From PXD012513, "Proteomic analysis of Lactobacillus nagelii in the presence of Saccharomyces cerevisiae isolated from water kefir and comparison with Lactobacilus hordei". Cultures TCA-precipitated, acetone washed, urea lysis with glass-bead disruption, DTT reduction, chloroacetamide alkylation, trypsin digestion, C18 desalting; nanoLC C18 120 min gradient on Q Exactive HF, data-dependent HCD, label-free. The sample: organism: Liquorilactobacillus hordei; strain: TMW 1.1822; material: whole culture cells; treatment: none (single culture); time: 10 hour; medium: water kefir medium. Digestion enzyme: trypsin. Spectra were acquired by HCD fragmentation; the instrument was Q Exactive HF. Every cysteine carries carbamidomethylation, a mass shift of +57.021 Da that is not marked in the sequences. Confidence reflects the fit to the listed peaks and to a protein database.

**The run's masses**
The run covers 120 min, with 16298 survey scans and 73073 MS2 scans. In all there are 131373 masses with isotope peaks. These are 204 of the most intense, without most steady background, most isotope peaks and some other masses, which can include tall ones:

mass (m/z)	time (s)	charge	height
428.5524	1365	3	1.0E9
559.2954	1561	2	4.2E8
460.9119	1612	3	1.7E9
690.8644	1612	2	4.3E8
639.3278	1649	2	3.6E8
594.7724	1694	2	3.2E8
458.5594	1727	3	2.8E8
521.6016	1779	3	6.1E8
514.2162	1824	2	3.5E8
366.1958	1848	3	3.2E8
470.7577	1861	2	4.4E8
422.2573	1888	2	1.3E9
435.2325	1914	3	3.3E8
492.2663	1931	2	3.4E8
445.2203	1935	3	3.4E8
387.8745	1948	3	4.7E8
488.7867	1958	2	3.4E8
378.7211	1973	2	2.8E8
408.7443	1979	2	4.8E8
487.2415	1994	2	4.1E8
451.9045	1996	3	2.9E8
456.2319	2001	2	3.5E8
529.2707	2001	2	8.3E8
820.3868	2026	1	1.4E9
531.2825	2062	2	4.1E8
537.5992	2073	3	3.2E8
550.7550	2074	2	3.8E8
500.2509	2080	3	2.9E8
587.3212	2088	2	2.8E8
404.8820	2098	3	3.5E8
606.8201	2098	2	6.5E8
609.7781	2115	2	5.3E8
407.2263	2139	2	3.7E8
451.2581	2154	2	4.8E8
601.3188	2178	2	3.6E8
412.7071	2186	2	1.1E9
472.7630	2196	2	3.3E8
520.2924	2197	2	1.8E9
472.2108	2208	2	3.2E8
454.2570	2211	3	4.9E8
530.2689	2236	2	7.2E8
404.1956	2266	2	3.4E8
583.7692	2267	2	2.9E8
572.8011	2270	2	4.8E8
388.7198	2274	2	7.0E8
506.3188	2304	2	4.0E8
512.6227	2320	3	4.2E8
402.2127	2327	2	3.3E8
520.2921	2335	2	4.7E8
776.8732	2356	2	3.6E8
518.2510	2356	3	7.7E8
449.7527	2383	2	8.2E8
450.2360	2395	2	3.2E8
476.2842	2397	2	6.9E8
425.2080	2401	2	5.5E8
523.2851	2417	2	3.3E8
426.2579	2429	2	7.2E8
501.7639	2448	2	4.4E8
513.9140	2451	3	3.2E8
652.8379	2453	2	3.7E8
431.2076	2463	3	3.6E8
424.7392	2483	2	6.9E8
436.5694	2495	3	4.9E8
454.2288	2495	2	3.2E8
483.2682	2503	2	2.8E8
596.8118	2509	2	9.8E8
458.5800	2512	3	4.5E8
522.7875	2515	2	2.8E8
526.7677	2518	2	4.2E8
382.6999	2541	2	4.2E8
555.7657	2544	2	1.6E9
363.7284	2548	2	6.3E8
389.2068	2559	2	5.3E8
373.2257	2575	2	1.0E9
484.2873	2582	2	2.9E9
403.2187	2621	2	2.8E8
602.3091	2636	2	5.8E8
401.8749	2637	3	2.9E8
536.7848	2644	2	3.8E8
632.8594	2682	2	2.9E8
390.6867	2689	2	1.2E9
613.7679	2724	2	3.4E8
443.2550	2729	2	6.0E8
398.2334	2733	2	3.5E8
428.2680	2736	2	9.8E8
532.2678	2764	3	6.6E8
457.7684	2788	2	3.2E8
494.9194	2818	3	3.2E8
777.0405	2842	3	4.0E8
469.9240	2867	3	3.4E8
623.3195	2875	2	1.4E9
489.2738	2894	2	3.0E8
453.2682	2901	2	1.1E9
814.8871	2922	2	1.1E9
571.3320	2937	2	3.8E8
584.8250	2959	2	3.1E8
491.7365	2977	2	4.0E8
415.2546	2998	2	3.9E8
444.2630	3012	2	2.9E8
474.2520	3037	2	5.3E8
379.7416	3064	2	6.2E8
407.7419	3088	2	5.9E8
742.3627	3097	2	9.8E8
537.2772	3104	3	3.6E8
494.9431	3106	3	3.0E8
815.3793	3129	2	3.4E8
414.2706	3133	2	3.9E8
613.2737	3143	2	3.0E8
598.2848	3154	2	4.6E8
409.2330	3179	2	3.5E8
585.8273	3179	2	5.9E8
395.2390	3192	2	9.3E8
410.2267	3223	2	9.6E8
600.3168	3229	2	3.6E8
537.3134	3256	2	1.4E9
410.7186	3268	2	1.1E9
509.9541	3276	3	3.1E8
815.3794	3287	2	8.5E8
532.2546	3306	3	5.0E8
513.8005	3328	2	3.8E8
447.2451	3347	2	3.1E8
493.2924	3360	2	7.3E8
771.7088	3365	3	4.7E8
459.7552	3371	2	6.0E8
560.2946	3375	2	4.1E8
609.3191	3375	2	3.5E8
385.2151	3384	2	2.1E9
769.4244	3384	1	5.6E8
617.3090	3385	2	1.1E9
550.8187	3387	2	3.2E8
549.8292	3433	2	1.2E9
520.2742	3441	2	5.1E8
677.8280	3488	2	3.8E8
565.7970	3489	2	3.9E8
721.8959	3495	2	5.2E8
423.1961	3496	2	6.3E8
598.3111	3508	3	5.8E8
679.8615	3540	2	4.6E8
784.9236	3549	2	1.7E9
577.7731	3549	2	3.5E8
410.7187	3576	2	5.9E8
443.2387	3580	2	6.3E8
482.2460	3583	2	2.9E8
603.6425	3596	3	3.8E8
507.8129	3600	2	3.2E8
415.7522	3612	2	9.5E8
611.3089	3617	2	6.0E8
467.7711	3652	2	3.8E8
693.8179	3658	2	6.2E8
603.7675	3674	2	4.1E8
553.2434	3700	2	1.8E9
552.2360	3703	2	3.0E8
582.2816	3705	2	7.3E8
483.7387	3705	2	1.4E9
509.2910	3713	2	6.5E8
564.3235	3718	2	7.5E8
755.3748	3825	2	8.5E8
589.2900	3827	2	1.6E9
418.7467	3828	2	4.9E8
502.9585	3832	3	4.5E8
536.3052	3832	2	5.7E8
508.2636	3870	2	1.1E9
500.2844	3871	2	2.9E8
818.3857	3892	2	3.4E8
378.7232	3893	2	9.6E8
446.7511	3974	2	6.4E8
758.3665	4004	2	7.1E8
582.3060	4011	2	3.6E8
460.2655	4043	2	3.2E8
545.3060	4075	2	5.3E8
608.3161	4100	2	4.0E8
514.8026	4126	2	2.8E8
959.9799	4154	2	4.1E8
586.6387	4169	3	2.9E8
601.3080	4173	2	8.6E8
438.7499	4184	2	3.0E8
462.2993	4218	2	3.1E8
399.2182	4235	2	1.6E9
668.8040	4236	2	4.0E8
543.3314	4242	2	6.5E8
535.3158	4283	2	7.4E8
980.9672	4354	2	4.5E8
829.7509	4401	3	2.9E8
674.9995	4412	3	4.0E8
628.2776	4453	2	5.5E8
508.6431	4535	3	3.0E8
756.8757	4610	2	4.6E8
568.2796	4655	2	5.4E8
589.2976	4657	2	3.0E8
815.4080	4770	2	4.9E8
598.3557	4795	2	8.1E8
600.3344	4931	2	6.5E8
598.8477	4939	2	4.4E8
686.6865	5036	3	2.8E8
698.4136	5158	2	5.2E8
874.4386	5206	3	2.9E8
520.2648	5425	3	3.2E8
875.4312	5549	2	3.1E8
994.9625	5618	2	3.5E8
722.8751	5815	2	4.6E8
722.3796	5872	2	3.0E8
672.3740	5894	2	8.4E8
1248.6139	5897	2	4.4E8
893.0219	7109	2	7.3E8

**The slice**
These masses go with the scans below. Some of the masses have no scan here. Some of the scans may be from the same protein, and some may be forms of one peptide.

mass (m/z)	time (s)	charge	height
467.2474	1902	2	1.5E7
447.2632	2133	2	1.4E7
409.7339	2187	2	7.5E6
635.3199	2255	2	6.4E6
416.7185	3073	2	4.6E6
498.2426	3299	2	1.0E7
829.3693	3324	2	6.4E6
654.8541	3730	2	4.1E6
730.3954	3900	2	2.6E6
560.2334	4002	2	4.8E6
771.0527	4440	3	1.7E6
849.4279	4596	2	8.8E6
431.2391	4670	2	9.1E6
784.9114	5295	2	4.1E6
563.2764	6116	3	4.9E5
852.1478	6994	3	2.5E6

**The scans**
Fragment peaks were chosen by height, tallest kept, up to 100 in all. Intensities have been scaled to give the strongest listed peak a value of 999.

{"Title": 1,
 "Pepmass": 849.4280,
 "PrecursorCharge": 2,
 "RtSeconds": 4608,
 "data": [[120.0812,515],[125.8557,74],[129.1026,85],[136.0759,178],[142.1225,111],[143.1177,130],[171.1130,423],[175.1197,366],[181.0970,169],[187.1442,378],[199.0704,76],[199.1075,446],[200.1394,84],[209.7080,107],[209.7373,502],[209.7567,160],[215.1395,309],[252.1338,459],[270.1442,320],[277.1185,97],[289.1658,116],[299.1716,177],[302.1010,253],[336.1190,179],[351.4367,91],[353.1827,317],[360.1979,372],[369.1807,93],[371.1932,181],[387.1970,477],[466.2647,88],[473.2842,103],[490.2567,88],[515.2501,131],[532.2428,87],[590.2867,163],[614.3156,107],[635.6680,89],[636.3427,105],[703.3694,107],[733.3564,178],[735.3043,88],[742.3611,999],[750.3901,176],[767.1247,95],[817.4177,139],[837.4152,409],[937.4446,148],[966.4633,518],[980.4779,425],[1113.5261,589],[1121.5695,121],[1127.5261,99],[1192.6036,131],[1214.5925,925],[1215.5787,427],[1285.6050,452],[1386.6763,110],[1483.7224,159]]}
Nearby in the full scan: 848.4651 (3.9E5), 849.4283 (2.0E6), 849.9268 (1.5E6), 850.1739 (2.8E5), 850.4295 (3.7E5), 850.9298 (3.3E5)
Peptide: LTPTATFESNYLANR 99%
Protein: Pyridine nucleotide-disulfide oxidoreductase (BSQ49_09190, A0A3Q8CKN7, Liquorilactobacillus hordei)
Annotated peaks: Imm-F (120.0812), Imm-Y (136.0759), int. TP-CO (171.1130), y1 (175.1197), int. TP-H2O (181.0970), a2 (187.1442), int. TP (199.1075), b2 (215.1395), int. PTA-H2O (252.1338), int. PTA (270.1442), int. FE (277.1185), y2 (289.1658), int. LAN (299.1716), y3 (360.1979), int. TPTA (371.1932), b5-H2O (466.2647), y4 (473.2842), y5 (636.3427), y6-NH3 (733.3564), y13 2+ (742.3611), y6 (750.3901), y7 (837.4152), y8 (966.4633), y9 (1113.5261), y10 (1214.5925), y11 (1285.6050), y12 (1386.6763), y13 (1483.7224)

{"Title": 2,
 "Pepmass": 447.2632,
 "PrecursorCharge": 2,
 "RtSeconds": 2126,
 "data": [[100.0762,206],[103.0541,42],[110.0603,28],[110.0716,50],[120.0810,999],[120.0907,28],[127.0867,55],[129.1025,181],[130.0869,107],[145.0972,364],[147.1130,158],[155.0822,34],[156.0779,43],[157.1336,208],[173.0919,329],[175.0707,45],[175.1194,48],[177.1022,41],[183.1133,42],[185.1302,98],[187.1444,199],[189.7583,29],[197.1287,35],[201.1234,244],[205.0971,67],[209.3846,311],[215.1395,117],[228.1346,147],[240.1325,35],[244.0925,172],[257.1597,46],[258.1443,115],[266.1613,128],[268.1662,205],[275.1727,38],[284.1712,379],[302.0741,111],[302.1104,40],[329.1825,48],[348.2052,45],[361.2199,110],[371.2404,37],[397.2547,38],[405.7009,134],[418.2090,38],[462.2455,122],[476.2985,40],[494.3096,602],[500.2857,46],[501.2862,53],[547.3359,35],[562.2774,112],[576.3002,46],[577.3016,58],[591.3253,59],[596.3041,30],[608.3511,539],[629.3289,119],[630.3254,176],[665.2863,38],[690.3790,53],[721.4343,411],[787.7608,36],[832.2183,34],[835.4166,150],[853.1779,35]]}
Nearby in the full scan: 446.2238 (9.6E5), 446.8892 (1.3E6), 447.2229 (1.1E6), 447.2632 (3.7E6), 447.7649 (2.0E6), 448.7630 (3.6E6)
Peptide: ATINPLHK 99%
Protein: Pyridine nucleotide-disulfide oxidoreductase (BSQ49_09190, A0A3Q8CKN7, Liquorilactobacillus hordei)
Annotated peaks: Imm-H (110.0716), y1-H2O (129.1025), y1-NH3 (130.0869), a2 (145.0972), y1 (147.1130), b2-H2O (155.0822), b2 (173.0919), y2-H2O (266.1613), b3-H2O (268.1662), y2 (284.1712), int. TIN (329.1825), int. PLH (348.2052), y6 2+ (361.2199), y3 (397.2547), int. NPLH (462.2455), y4-H2O (476.2985), y4 (494.3096), y5-NH3 (591.3253), y5 (608.3511), y6 (721.4343)

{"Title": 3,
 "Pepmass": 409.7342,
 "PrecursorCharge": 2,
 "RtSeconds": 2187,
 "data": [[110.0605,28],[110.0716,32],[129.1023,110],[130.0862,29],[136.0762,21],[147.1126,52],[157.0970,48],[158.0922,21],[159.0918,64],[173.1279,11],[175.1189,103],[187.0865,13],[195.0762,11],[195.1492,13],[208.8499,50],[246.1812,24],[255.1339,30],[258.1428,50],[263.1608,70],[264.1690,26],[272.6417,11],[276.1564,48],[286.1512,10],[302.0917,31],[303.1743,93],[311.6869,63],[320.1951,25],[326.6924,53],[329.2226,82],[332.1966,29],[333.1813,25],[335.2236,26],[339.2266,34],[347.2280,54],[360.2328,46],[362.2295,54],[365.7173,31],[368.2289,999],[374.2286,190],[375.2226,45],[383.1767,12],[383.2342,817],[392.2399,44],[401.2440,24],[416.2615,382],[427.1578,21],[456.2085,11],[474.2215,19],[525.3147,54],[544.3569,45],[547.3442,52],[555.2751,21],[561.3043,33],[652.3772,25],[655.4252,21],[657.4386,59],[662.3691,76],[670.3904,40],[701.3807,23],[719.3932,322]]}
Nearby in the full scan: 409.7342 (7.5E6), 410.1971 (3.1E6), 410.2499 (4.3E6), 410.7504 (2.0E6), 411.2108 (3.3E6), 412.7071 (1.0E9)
Peptide: VGDSITVK 99%
Protein: RND transporter (BSQ49_02220, A0A3Q8CSA2, Liquorilactobacillus hordei)
Annotated peaks: a2 (129.1023), y1-NH3 (130.0862), y1 (147.1126), b2 (157.0970), y2 (246.1812), y3 (347.2280), y5 (547.3442), b6-H2O (555.2751), y6 (662.3691), y7-H2O (701.3807), y7 (719.3932)

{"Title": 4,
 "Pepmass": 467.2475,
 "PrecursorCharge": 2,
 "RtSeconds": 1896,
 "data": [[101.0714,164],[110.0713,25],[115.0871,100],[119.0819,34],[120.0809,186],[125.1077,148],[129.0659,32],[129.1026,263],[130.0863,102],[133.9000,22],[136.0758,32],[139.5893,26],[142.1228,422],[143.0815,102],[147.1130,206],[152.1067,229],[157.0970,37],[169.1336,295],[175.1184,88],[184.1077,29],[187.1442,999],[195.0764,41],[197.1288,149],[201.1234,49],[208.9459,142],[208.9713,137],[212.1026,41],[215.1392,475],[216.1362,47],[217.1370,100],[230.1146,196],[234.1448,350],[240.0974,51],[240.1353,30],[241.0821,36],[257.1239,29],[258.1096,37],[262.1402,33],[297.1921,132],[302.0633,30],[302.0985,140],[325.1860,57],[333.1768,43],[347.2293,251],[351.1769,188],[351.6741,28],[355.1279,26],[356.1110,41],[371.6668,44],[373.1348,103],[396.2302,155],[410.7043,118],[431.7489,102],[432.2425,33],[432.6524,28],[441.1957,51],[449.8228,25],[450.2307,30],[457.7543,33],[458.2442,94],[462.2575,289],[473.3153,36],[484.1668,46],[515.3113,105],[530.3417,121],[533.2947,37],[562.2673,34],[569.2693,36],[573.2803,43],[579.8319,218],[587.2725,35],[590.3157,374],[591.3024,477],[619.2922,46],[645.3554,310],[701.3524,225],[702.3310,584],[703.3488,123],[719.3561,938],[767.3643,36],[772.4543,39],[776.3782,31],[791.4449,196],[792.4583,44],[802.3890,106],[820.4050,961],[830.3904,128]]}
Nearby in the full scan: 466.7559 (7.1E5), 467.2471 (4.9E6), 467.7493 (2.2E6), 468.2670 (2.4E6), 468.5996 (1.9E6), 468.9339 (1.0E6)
Peptide: LTQEDLSK 99%
Protein: Pyridine nucleotide-disulfide oxidoreductase (BSQ49_09190, A0A3Q8CKN7, Liquorilactobacillus hordei)
Annotated peaks: Imm-Q (101.0714), y1-H2O (129.1026), y1-NH3 (130.0863), y1 (147.1130), a2 (187.1442), b2-H2O (197.1288), int. LS (201.1234), int. TQ-H2O (212.1026), b2 (215.1392), y2-H2O (216.1362), int. TQ (230.1146), y2 (234.1448), int. QE-H2O (240.0974), int. QE (258.1096), b3-H2O (325.1860), y3 (347.2293), y6-H2O 2+ (351.1769), y6-NH3 2+ (351.6741), int. QED-H2O (355.1279), int. QED (373.1348), y7 2+ (410.7043), precursor-H2O 2+ (458.2442), y4 (462.2575), b5 (587.2725), y5 (591.3024), y6-H2O (701.3524), y6-NH3 (702.3310), y6 (719.3561), y7-H2O (802.3890), y7 (820.4050)

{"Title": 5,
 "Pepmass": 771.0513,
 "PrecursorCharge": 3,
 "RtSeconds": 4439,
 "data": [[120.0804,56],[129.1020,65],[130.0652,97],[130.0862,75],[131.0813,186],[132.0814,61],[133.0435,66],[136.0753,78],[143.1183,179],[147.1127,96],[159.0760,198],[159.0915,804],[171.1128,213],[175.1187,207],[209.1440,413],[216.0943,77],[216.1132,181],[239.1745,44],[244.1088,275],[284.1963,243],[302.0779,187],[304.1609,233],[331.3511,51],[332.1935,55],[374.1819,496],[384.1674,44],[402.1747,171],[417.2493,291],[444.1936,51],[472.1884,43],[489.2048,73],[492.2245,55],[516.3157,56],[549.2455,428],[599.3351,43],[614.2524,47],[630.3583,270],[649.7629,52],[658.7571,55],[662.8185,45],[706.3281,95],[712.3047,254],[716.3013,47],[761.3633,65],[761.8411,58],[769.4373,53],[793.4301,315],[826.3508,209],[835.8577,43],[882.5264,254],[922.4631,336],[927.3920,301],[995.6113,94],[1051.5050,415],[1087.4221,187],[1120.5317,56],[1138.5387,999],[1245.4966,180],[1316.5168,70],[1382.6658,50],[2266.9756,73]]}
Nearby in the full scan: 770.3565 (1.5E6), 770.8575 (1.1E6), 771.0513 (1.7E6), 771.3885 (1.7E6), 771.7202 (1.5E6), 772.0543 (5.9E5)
Peptide: VAIIEKDLIAGTCTNYGCNAK 99%
Protein: Pyridine nucleotide-disulfide oxidoreductase (BSQ49_09190, A0A3Q8CKN7, Liquorilactobacillus hordei)
Annotated peaks: y1-H2O (129.1020), y1-NH3 (130.0862), Imm-C(cam) (133.0435), Imm-Y (136.0753), a2 (143.1183), y1 (147.1127), b2 (171.1128), b3 (284.1963), y3 (332.1935), y4 (492.2245), y5 (549.2455), y11-H2O 2+ (614.2524), y12-H2O 2+ (649.7629), y6 (712.3047), b7 (769.4373), y7 (826.3508), b8 (882.5264), y8 (927.3920), b9 (995.6113), y9 (1087.4221), y11 (1245.4966), y12 (1316.5168)

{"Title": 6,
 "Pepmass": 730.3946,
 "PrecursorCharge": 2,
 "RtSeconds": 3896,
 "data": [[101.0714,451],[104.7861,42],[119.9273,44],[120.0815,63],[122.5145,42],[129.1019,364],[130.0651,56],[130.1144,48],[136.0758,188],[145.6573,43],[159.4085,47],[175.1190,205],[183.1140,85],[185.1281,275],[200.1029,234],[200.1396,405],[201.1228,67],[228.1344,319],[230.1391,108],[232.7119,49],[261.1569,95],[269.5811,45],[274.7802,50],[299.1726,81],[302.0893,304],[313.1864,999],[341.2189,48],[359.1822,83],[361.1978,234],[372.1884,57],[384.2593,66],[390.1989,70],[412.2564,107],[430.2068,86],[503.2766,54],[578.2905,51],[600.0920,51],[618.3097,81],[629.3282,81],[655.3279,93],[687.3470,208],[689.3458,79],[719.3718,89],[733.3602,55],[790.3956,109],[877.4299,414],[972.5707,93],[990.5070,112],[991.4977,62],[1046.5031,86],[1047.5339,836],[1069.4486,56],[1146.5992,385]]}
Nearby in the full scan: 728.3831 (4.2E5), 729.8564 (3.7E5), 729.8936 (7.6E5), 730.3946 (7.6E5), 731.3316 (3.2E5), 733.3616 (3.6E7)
Peptide: IAQVGLSTADIENK with an M+1 precursor 99%
Protein: Pyridine nucleotide-disulfide oxidoreductase (BSQ49_09190, A0A3Q8CKN7, Liquorilactobacillus hordei)
Annotated peaks: Imm-Q (101.0714), y1-H2O (129.1019), int. LS-H2O (183.1140), b2 (185.1281), int. AQ (200.1029), int. QV-CO (200.1396), int. LS (201.1228), int. QV (228.1344), y2 (261.1569), int. AQV (299.1726), b3 (313.1864), y3-H2O (372.1884), a4 (384.2593), y3 (390.1989), b4 (412.2564), y8-H2O 2+ (430.2068), y4 (503.2766), y5 (618.3097), y6 (689.3458), y7 (790.3956), y8 (877.4299), y9 (990.5070), y10 (1047.5339), y11 (1146.5992)

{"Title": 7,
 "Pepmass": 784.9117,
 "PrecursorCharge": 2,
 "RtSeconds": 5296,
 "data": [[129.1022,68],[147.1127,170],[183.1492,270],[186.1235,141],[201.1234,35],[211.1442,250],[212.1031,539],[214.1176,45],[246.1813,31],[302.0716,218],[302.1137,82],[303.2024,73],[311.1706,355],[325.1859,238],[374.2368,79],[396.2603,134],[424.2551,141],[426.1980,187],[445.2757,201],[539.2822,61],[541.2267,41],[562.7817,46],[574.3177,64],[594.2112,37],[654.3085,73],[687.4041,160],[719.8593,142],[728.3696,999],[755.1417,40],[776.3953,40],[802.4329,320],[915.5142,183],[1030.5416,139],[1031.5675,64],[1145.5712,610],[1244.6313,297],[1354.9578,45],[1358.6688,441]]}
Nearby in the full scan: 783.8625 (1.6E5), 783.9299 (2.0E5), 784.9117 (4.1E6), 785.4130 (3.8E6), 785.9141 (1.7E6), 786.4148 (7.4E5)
Peptide: IPNVDDLDLEAAGVK 99%
Protein: Pyridine nucleotide-disulfide oxidoreductase (BSQ49_09190, A0A3Q8CKN7, Liquorilactobacillus hordei)
Annotated peaks: y1-H2O (129.1022), y1 (147.1127), a2 (183.1492), int. NV-CO (186.1235), b2 (211.1442), int. PN (212.1031), int. NV (214.1176), y2 (246.1813), y3 (303.2024), int. PNV (311.1706), b3 (325.1859), y4 (374.2368), a4 (396.2603), b4 (424.2551), int. PNVD (426.1980), y5 (445.2757), b5 (539.2822), int. PNVDD (541.2267), y6 (574.3177), b6 (654.3085), y7 (687.4041), y14-NH3 2+ (719.8593), y14 2+ (728.3696), precursor-NH3 2+ (776.3953), y8 (802.4329), y9 (915.5142), y10 (1030.5416), y11 (1145.5712), y12 (1244.6313), y13 (1358.6688)

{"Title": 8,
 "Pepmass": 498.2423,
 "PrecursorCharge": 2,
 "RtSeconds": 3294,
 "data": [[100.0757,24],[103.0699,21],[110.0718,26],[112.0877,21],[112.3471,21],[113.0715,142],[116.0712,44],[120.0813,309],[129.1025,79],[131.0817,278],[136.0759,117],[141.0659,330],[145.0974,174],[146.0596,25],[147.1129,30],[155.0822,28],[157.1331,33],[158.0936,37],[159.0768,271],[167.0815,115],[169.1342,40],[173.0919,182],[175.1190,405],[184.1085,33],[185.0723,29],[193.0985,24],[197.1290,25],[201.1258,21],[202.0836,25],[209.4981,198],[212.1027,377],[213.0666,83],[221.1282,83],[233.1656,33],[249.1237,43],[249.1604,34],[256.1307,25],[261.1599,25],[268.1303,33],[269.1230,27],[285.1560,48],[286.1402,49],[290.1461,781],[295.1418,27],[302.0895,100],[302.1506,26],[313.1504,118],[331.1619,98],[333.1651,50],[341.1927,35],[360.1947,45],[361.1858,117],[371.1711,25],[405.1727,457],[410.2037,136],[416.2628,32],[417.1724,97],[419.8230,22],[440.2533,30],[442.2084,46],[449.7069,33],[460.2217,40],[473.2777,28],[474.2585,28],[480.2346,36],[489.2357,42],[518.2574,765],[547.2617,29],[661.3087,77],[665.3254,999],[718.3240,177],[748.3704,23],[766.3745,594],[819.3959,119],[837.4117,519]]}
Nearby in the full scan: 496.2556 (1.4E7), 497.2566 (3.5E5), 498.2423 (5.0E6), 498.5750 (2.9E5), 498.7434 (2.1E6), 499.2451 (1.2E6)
Peptide: GTATFLDDR 99%
Protein: Pyridine nucleotide-disulfide oxidoreductase (BSQ49_09190, A0A3Q8CKN7, Liquorilactobacillus hordei)
Annotated peaks: Imm-R-NH3 (112.0877), Imm-F (120.0813), a2 (131.0817), b2-H2O (141.0659), int. TA-CO (145.0974), int. TA-H2O (155.0822), y1-NH3 (158.0936), b2 (159.0768), int. TA (173.0919), y1 (175.1190), b3-H2O (212.1027), int. TF-CO (221.1282), int. FL-CO (233.1656), int. TF (249.1237), int. FL (261.1599), y2 (290.1461), b4-H2O (313.1504), b4 (331.1619), y5 2+ (333.1651), y3 (405.1727), y7-H2O 2+ (410.2037), b5-H2O (460.2217), precursor-H2O 2+ (489.2357), y4 (518.2574), y5 (665.3254), y6-H2O (748.3704), y6 (766.3745), y7-H2O (819.3959), y7 (837.4117)

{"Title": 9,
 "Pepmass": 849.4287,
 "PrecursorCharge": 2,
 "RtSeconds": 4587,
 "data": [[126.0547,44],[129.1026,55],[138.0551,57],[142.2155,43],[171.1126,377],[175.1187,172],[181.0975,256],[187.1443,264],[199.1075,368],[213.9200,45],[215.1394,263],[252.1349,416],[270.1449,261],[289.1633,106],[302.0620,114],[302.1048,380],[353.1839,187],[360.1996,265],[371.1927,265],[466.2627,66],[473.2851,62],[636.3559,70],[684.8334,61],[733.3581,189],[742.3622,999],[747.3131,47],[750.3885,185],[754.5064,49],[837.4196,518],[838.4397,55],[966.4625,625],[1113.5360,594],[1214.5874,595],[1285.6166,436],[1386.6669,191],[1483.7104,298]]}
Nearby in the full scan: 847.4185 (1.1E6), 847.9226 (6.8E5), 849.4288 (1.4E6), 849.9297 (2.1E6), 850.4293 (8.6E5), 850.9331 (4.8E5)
Same precursor as scan 1 and at about the same time. Recurring here: that scan's y7, y8, y9, y10, y11, y12, y13 and y13 2+.
Peptide: LTPTATFESNYLANR 99%
Protein: Pyridine nucleotide-disulfide oxidoreductase (BSQ49_09190, A0A3Q8CKN7, Liquorilactobacillus hordei)
Annotated peaks: int. TP-CO (171.1126), y1 (175.1187), int. TP-H2O (181.0975), a2 (187.1443), int. TP (199.1075), b2 (215.1394), int. PTA-H2O (252.1349), int. PTA (270.1449), y2 (289.1633), y3 (360.1996), int. TPTA (371.1927), b5-H2O (466.2627), y4 (473.2851), y5 (636.3559), y12-H2O 2+ (684.8334), y6-NH3 (733.3581), y13 2+ (742.3622), y6 (750.3885), y7 (837.4196), y8 (966.4625), y9 (1113.5360), y10 (1214.5874), y11 (1285.6166), y12 (1386.6669), y13 (1483.7104)

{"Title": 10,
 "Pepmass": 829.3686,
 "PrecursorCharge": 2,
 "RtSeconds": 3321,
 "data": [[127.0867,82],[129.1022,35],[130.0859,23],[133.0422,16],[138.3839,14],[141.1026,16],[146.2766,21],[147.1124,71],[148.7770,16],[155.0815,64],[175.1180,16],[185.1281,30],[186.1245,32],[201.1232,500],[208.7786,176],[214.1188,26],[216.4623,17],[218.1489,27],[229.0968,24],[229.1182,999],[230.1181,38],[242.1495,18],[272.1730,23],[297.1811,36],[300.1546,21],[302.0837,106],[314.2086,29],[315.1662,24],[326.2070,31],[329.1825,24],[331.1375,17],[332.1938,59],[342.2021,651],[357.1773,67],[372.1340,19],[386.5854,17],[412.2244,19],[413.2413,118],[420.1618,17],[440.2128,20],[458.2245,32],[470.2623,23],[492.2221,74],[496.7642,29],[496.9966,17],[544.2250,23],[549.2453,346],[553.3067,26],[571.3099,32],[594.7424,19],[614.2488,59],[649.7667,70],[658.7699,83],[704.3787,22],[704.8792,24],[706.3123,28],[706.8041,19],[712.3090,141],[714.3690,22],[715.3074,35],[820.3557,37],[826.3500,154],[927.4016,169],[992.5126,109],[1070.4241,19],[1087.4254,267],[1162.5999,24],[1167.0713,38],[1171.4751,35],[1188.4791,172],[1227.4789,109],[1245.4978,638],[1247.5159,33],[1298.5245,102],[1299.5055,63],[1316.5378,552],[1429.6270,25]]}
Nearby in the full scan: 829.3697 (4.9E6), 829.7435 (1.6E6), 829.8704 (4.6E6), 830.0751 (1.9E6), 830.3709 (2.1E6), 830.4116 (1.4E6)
Relative to scan 5, this peptide measures about 653.41 Da lighter. The peaks in common include that scan's y4, y5, y6, y7, y8, y9, y11 and y12. Shifted by that mass: that scan's b8 to 229.1182 (b2 here), b9 to 342.2021 (b3 here).
Peptide: DLIAGTCTNYGCNAK 99%
Protein: Pyridine nucleotide-disulfide oxidoreductase (BSQ49_09190, A0A3Q8CKN7, Liquorilactobacillus hordei)
Annotated peaks: y1-H2O (129.1022), y1-NH3 (130.0859), Imm-C(cam) (133.0422), y1 (147.1124), int. IA (185.1281), a2 (201.1232), y2 (218.1489), b2 (229.1182), int. IAG (242.1495), a3 (314.2086), y3-NH3 (315.1662), y3 (332.1938), b3 (342.2021), b4 (413.2413), b5 (470.2623), y4 (492.2221), y9 2+ (544.2250), y5 (549.2453), b6-H2O (553.3067), b6 (571.3099), y10 2+ (594.7424), y11-H2O 2+ (614.2488), y12-H2O 2+ (649.7667), y12 2+ (658.7699), y13-H2O 2+ (706.3123), y13-NH3 2+ (706.8041), y6 (712.3090), y13 2+ (715.3074), precursor-H2O 2+ (820.3557), y7 (826.3500), y8 (927.4016), y9 (1087.4254), y10 (1188.4791), y11-H2O (1227.4789), y11 (1245.4978), y12-H2O (1298.5245), y12-NH3 (1299.5055), y12 (1316.5378), y13 (1429.6270)

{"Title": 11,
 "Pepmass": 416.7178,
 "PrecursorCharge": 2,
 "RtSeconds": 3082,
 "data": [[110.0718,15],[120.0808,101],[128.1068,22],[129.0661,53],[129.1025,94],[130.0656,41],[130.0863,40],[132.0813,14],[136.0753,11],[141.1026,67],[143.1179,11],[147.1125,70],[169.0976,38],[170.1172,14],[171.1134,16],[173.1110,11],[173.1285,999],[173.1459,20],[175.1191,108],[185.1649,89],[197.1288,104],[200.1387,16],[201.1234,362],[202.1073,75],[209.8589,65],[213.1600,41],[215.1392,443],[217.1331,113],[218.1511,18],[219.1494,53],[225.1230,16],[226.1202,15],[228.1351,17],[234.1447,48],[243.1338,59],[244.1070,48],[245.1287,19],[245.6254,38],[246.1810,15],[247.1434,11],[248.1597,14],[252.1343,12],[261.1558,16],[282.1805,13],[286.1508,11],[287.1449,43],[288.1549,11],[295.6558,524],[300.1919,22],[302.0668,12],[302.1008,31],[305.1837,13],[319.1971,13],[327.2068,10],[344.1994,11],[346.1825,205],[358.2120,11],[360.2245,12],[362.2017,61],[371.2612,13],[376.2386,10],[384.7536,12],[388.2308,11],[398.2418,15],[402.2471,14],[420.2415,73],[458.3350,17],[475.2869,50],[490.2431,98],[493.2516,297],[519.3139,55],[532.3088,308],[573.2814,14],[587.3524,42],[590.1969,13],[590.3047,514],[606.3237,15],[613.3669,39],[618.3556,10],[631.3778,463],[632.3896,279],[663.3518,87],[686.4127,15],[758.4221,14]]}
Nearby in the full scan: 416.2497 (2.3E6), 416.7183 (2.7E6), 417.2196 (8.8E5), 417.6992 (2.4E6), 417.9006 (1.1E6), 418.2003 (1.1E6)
Peptide: EIPFGNR 50%; or other 50%
Protein: Pyridine nucleotide-disulfide oxidoreductase (BSQ49_09190, A0A3Q8CKN7, Liquorilactobacillus hordei), if the peptide is right
Annotated peaks: Imm-F (120.0808), y1 (175.1191), a2 (215.1392), b2-H2O (225.1230), b2 (243.1338), y5-NH3 2+ (287.1449), y5 2+ (295.6558), y3 (346.1825), int. IPF (358.2120), y4 (493.2516), y5-NH3 (573.2814), y5 (590.3047)

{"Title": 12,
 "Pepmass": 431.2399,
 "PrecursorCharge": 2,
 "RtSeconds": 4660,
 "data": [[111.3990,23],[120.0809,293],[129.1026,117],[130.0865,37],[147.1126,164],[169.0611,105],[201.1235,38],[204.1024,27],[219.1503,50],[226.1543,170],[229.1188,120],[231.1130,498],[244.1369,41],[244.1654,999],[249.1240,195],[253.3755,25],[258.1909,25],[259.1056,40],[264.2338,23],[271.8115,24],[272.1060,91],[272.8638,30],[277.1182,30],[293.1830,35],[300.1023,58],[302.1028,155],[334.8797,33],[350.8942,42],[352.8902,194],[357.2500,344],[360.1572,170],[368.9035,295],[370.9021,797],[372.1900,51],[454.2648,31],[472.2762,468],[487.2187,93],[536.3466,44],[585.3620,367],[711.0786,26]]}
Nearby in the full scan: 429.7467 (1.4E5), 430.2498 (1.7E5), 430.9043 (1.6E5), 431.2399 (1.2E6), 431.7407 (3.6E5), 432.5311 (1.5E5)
Peptide: EFLDLPK 99%
Protein: Pyridine nucleotide-disulfide oxidoreductase (BSQ49_09190, A0A3Q8CKN7, Liquorilactobacillus hordei)
Annotated peaks: Imm-F (120.0809), y1-H2O (129.1026), y1-NH3 (130.0865), y1 (147.1126), int. LD-CO (201.1235), y2-H2O (226.1543), int. LD (229.1188), y2 (244.1654), a2 (249.1240), b2-H2O (259.1056), b2 (277.1182), y5 2+ (293.1830), y3 (357.2500), b3-H2O (372.1900), y4-H2O (454.2648), y4 (472.2762), b4-H2O (487.2187), y5 (585.3620)

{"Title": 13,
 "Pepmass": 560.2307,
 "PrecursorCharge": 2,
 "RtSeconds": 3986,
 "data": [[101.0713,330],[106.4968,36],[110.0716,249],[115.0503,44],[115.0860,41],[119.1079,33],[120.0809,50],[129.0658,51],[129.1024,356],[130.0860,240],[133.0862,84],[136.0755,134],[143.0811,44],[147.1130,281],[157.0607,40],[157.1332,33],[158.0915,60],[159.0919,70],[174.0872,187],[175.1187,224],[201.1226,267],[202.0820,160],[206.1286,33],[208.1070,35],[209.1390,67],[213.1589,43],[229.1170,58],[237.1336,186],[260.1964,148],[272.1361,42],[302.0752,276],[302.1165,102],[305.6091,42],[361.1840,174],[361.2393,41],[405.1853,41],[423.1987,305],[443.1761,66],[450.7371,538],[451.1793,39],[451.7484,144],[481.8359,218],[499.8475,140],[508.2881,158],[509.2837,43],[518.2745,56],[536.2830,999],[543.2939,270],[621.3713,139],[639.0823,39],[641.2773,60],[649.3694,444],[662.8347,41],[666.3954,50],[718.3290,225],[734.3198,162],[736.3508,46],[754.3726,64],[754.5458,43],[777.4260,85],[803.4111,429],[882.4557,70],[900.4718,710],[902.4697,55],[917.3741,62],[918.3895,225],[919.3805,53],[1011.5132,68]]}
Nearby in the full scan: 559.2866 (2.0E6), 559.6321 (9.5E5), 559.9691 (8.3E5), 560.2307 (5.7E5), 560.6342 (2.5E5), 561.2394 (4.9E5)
Peptide: no peptide assigned
Some peaks fit a peptide that may have been co-isolated: HVGELLQPPSEETLK (3+, m/z 559.63): y1 (147.1130), b2 (237.1336), y2 (260.1964), b4 (423.1987), b5 (536.2830), b6 (649.3694), b7 (777.4260), y7 (803.4111), y8 (900.4718)

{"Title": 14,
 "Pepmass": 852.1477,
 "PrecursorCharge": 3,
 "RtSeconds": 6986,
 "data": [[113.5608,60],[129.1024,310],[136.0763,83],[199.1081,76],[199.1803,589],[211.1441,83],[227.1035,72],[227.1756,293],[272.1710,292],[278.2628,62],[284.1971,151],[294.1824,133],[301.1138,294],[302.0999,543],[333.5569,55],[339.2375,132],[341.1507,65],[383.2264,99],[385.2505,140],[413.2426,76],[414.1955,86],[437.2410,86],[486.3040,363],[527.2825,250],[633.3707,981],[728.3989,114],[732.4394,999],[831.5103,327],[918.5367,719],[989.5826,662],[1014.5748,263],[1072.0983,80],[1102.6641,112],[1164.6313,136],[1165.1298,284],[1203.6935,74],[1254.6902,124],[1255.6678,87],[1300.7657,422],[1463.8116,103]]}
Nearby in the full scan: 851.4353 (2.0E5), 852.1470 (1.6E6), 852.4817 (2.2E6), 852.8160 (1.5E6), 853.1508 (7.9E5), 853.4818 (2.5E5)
Peptide: LLGENPEPIKYPTIASVVFTLPR 99%
Protein: Pyridine nucleotide-disulfide oxidoreductase (BSQ49_09190, A0A3Q8CKN7, Liquorilactobacillus hordei)
Annotated peaks: Imm-Y (136.0763), int. PT (199.1081), a2 (199.1803), int. PI (211.1441), int. PE (227.1035), b2 (227.1756), y2 (272.1710), b3 (284.1971), int. GEN (301.1138), int. PIK (339.2375), int. PTIA (383.2264), y3 (385.2505), b4 (413.2426), int. LGEN (414.1955), int. PEPI (437.2410), y4 (486.3040), b5 (527.2825), y5 (633.3707), int. PEPIKY (728.3989), y6 (732.4394), y7 (831.5103), y8 (918.5367), y9 (989.5826), y18 2+ (1014.5748), y10 (1102.6641), y21 2+ (1164.6313), y21 2+ iso1 (1165.1298), y11 (1203.6935), b11 (1254.6902), y12 (1300.7657), y13 (1463.8116)

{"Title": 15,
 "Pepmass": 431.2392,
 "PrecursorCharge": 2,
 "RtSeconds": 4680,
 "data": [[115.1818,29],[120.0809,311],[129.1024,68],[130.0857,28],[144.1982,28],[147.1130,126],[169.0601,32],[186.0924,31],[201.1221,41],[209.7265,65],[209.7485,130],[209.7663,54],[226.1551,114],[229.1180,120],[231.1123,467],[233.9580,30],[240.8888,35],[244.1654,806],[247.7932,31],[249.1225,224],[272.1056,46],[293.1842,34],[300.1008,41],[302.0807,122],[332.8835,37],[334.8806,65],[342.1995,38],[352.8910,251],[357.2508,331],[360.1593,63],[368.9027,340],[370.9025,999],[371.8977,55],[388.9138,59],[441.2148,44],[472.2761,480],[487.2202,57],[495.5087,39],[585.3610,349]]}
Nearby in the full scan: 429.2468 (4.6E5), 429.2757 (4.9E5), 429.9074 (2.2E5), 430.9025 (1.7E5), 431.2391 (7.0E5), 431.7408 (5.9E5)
Same precursor as scan 12 and at about the same time. The peaks in common include that scan's y1, y2, y3, y4, y5 and y5 2+.
Peptide: EFLDLPK 99%
Protein: Pyridine nucleotide-disulfide oxidoreductase (BSQ49_09190, A0A3Q8CKN7, Liquorilactobacillus hordei)
Annotated peaks: Imm-F (120.0809), y1-H2O (129.1024), y1-NH3 (130.0857), y1 (147.1130), int. LD-CO (201.1221), y2-H2O (226.1551), int. LD (229.1180), y2 (244.1654), a2 (249.1225), y5 2+ (293.1842), y3 (357.2508), y4 (472.2761), b4-H2O (487.2202), y5 (585.3610)

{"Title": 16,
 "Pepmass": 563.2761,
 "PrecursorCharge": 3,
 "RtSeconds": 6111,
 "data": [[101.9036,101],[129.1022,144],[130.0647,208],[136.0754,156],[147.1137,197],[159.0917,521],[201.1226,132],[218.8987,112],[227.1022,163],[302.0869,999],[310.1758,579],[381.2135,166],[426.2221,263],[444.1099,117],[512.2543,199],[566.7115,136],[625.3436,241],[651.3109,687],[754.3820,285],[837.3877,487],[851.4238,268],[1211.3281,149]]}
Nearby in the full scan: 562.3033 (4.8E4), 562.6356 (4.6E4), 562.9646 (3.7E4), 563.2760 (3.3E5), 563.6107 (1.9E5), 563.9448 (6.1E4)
Peptide: GDLHIDWPELMAYK 99%
Protein: Pyridine nucleotide-disulfide oxidoreductase (BSQ49_09190, A0A3Q8CKN7, Liquorilactobacillus hordei)
Annotated peaks: y1-H2O (129.1022), Imm-Y (136.0754), y1 (147.1137), Imm-W (159.0917), int. PE (227.1022), y2 (310.1758), y3 (381.2135), y7 2+ (426.2221), y4 (512.2543), y5 (625.3436), b6 (651.3109), y6 (754.3820), b7 (837.3877), y7 (851.4238)

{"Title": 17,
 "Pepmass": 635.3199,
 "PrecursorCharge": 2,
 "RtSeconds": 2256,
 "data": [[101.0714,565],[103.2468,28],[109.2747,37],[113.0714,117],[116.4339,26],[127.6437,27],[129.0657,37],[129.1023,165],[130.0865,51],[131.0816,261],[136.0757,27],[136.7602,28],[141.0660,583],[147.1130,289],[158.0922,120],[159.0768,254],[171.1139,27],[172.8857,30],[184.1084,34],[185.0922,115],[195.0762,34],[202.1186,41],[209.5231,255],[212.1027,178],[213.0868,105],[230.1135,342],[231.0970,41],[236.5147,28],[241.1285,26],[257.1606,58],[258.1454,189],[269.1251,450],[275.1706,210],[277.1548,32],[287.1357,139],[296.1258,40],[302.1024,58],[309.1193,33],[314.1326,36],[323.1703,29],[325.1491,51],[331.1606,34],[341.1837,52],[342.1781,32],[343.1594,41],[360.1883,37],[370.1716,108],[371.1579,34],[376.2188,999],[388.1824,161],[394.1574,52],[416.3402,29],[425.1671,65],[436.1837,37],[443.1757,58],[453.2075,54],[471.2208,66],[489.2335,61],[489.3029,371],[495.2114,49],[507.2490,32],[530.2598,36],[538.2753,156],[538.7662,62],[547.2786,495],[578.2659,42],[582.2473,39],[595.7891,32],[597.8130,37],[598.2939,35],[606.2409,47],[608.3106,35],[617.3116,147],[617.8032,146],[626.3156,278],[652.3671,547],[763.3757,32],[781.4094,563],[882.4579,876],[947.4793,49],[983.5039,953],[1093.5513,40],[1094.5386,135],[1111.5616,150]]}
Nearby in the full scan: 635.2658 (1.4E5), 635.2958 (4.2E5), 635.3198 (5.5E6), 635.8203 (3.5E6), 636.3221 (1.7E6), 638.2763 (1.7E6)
Peptide: GTQTTEYITQK 99%
Protein: RND transporter (BSQ49_02220, A0A3Q8CSA2, Liquorilactobacillus hordei)
Annotated peaks: Imm-Q (101.0714), y1-H2O (129.1023), y1-NH3 (130.0865), a2 (131.0816), Imm-Y (136.0757), b2-H2O (141.0660), y1 (147.1130), b2 (159.0768), int. TQ-CO (202.1186), int. TQ-H2O (212.1027), int. TE-H2O (213.0868), int. TQ (230.1135), int. TE (231.0970), y2-H2O (257.1606), y2-NH3 (258.1454), b3-H2O (269.1251), y2 (275.1706), int. YI (277.1548), b3 (287.1357), int. TQT (331.1606), a4 (360.1883), b4-H2O (370.1716), b4-NH3 (371.1579), y3 (376.2188), b4 (388.1824), b5-H2O (471.2208), b5 (489.2335), y4 (489.3029), int. TTEY (495.2114), int. TEYI (507.2490), y9-H2O 2+ (547.2786), y10-NH3 2+ (598.2939), precursor-H2O 2+ (626.3156), y5 (652.3671), y6 (781.4094), y7 (882.4579), y8 (983.5039), y9-H2O (1093.5513), y9-NH3 (1094.5386), y9 (1111.5616)

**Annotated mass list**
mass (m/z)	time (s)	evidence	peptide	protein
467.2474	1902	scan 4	LTQEDLSK	Pyridine nucleotide-disulfide oxidoreductase (A0A3Q8CKN7)
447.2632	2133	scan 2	ATINPLHK	Pyridine nucleotide-disulfide oxidoreductase (A0A3Q8CKN7)
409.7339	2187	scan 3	VGDSITVK	RND transporter (A0A3Q8CSA2)
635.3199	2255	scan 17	GTQTTEYITQK	RND transporter (A0A3Q8CSA2)
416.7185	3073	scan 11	EIPFGNR (only a guess)	Pyridine nucleotide-disulfide oxidoreductase (A0A3Q8CKN7), if the peptide is right
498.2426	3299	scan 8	GTATFLDDR	Pyridine nucleotide-disulfide oxidoreductase (A0A3Q8CKN7)
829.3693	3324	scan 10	DLIAGTCTNYGCNAK	Pyridine nucleotide-disulfide oxidoreductase (A0A3Q8CKN7)
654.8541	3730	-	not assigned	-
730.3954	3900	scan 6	IAQVGLSTADIENK with an M+1 precursor	Pyridine nucleotide-disulfide oxidoreductase (A0A3Q8CKN7)
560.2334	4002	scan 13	not assigned	-
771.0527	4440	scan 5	VAIIEKDLIAGTCTNYGCNAK	Pyridine nucleotide-disulfide oxidoreductase (A0A3Q8CKN7)
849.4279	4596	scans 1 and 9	LTPTATFESNYLANR	Pyridine nucleotide-disulfide oxidoreductase (A0A3Q8CKN7)
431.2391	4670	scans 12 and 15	EFLDLPK	Pyridine nucleotide-disulfide oxidoreductase (A0A3Q8CKN7)
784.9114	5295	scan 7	IPNVDDLDLEAAGVK	Pyridine nucleotide-disulfide oxidoreductase (A0A3Q8CKN7)
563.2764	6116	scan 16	GDLHIDWPELMAYK	Pyridine nucleotide-disulfide oxidoreductase (A0A3Q8CKN7)
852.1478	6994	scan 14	LLGENPEPIKYPTIASVVFTLPR	Pyridine nucleotide-disulfide oxidoreductase (A0A3Q8CKN7)

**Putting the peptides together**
- Scans 1, 2, 4, 5, 6, 7, 8, 9, 10, 12, 14, 15 and 16: 11 peptides of Pyridine nucleotide-disulfide oxidoreductase (BSQ49_09190, A0A3Q8CKN7, Liquorilactobacillus hordei). These scans cover residues 29-49, 72-85, 87-94, 110-118, 156-162, 260-274, 307-358 and 420-427 of its 451 residues. Scan 11 may belong here too.
- Scans 3 and 17: 2 peptides of RND transporter (BSQ49_02220, A0A3Q8CSA2, Liquorilactobacillus hordei). These scans cover residues 38-48 and 225-232 of its 350 residues.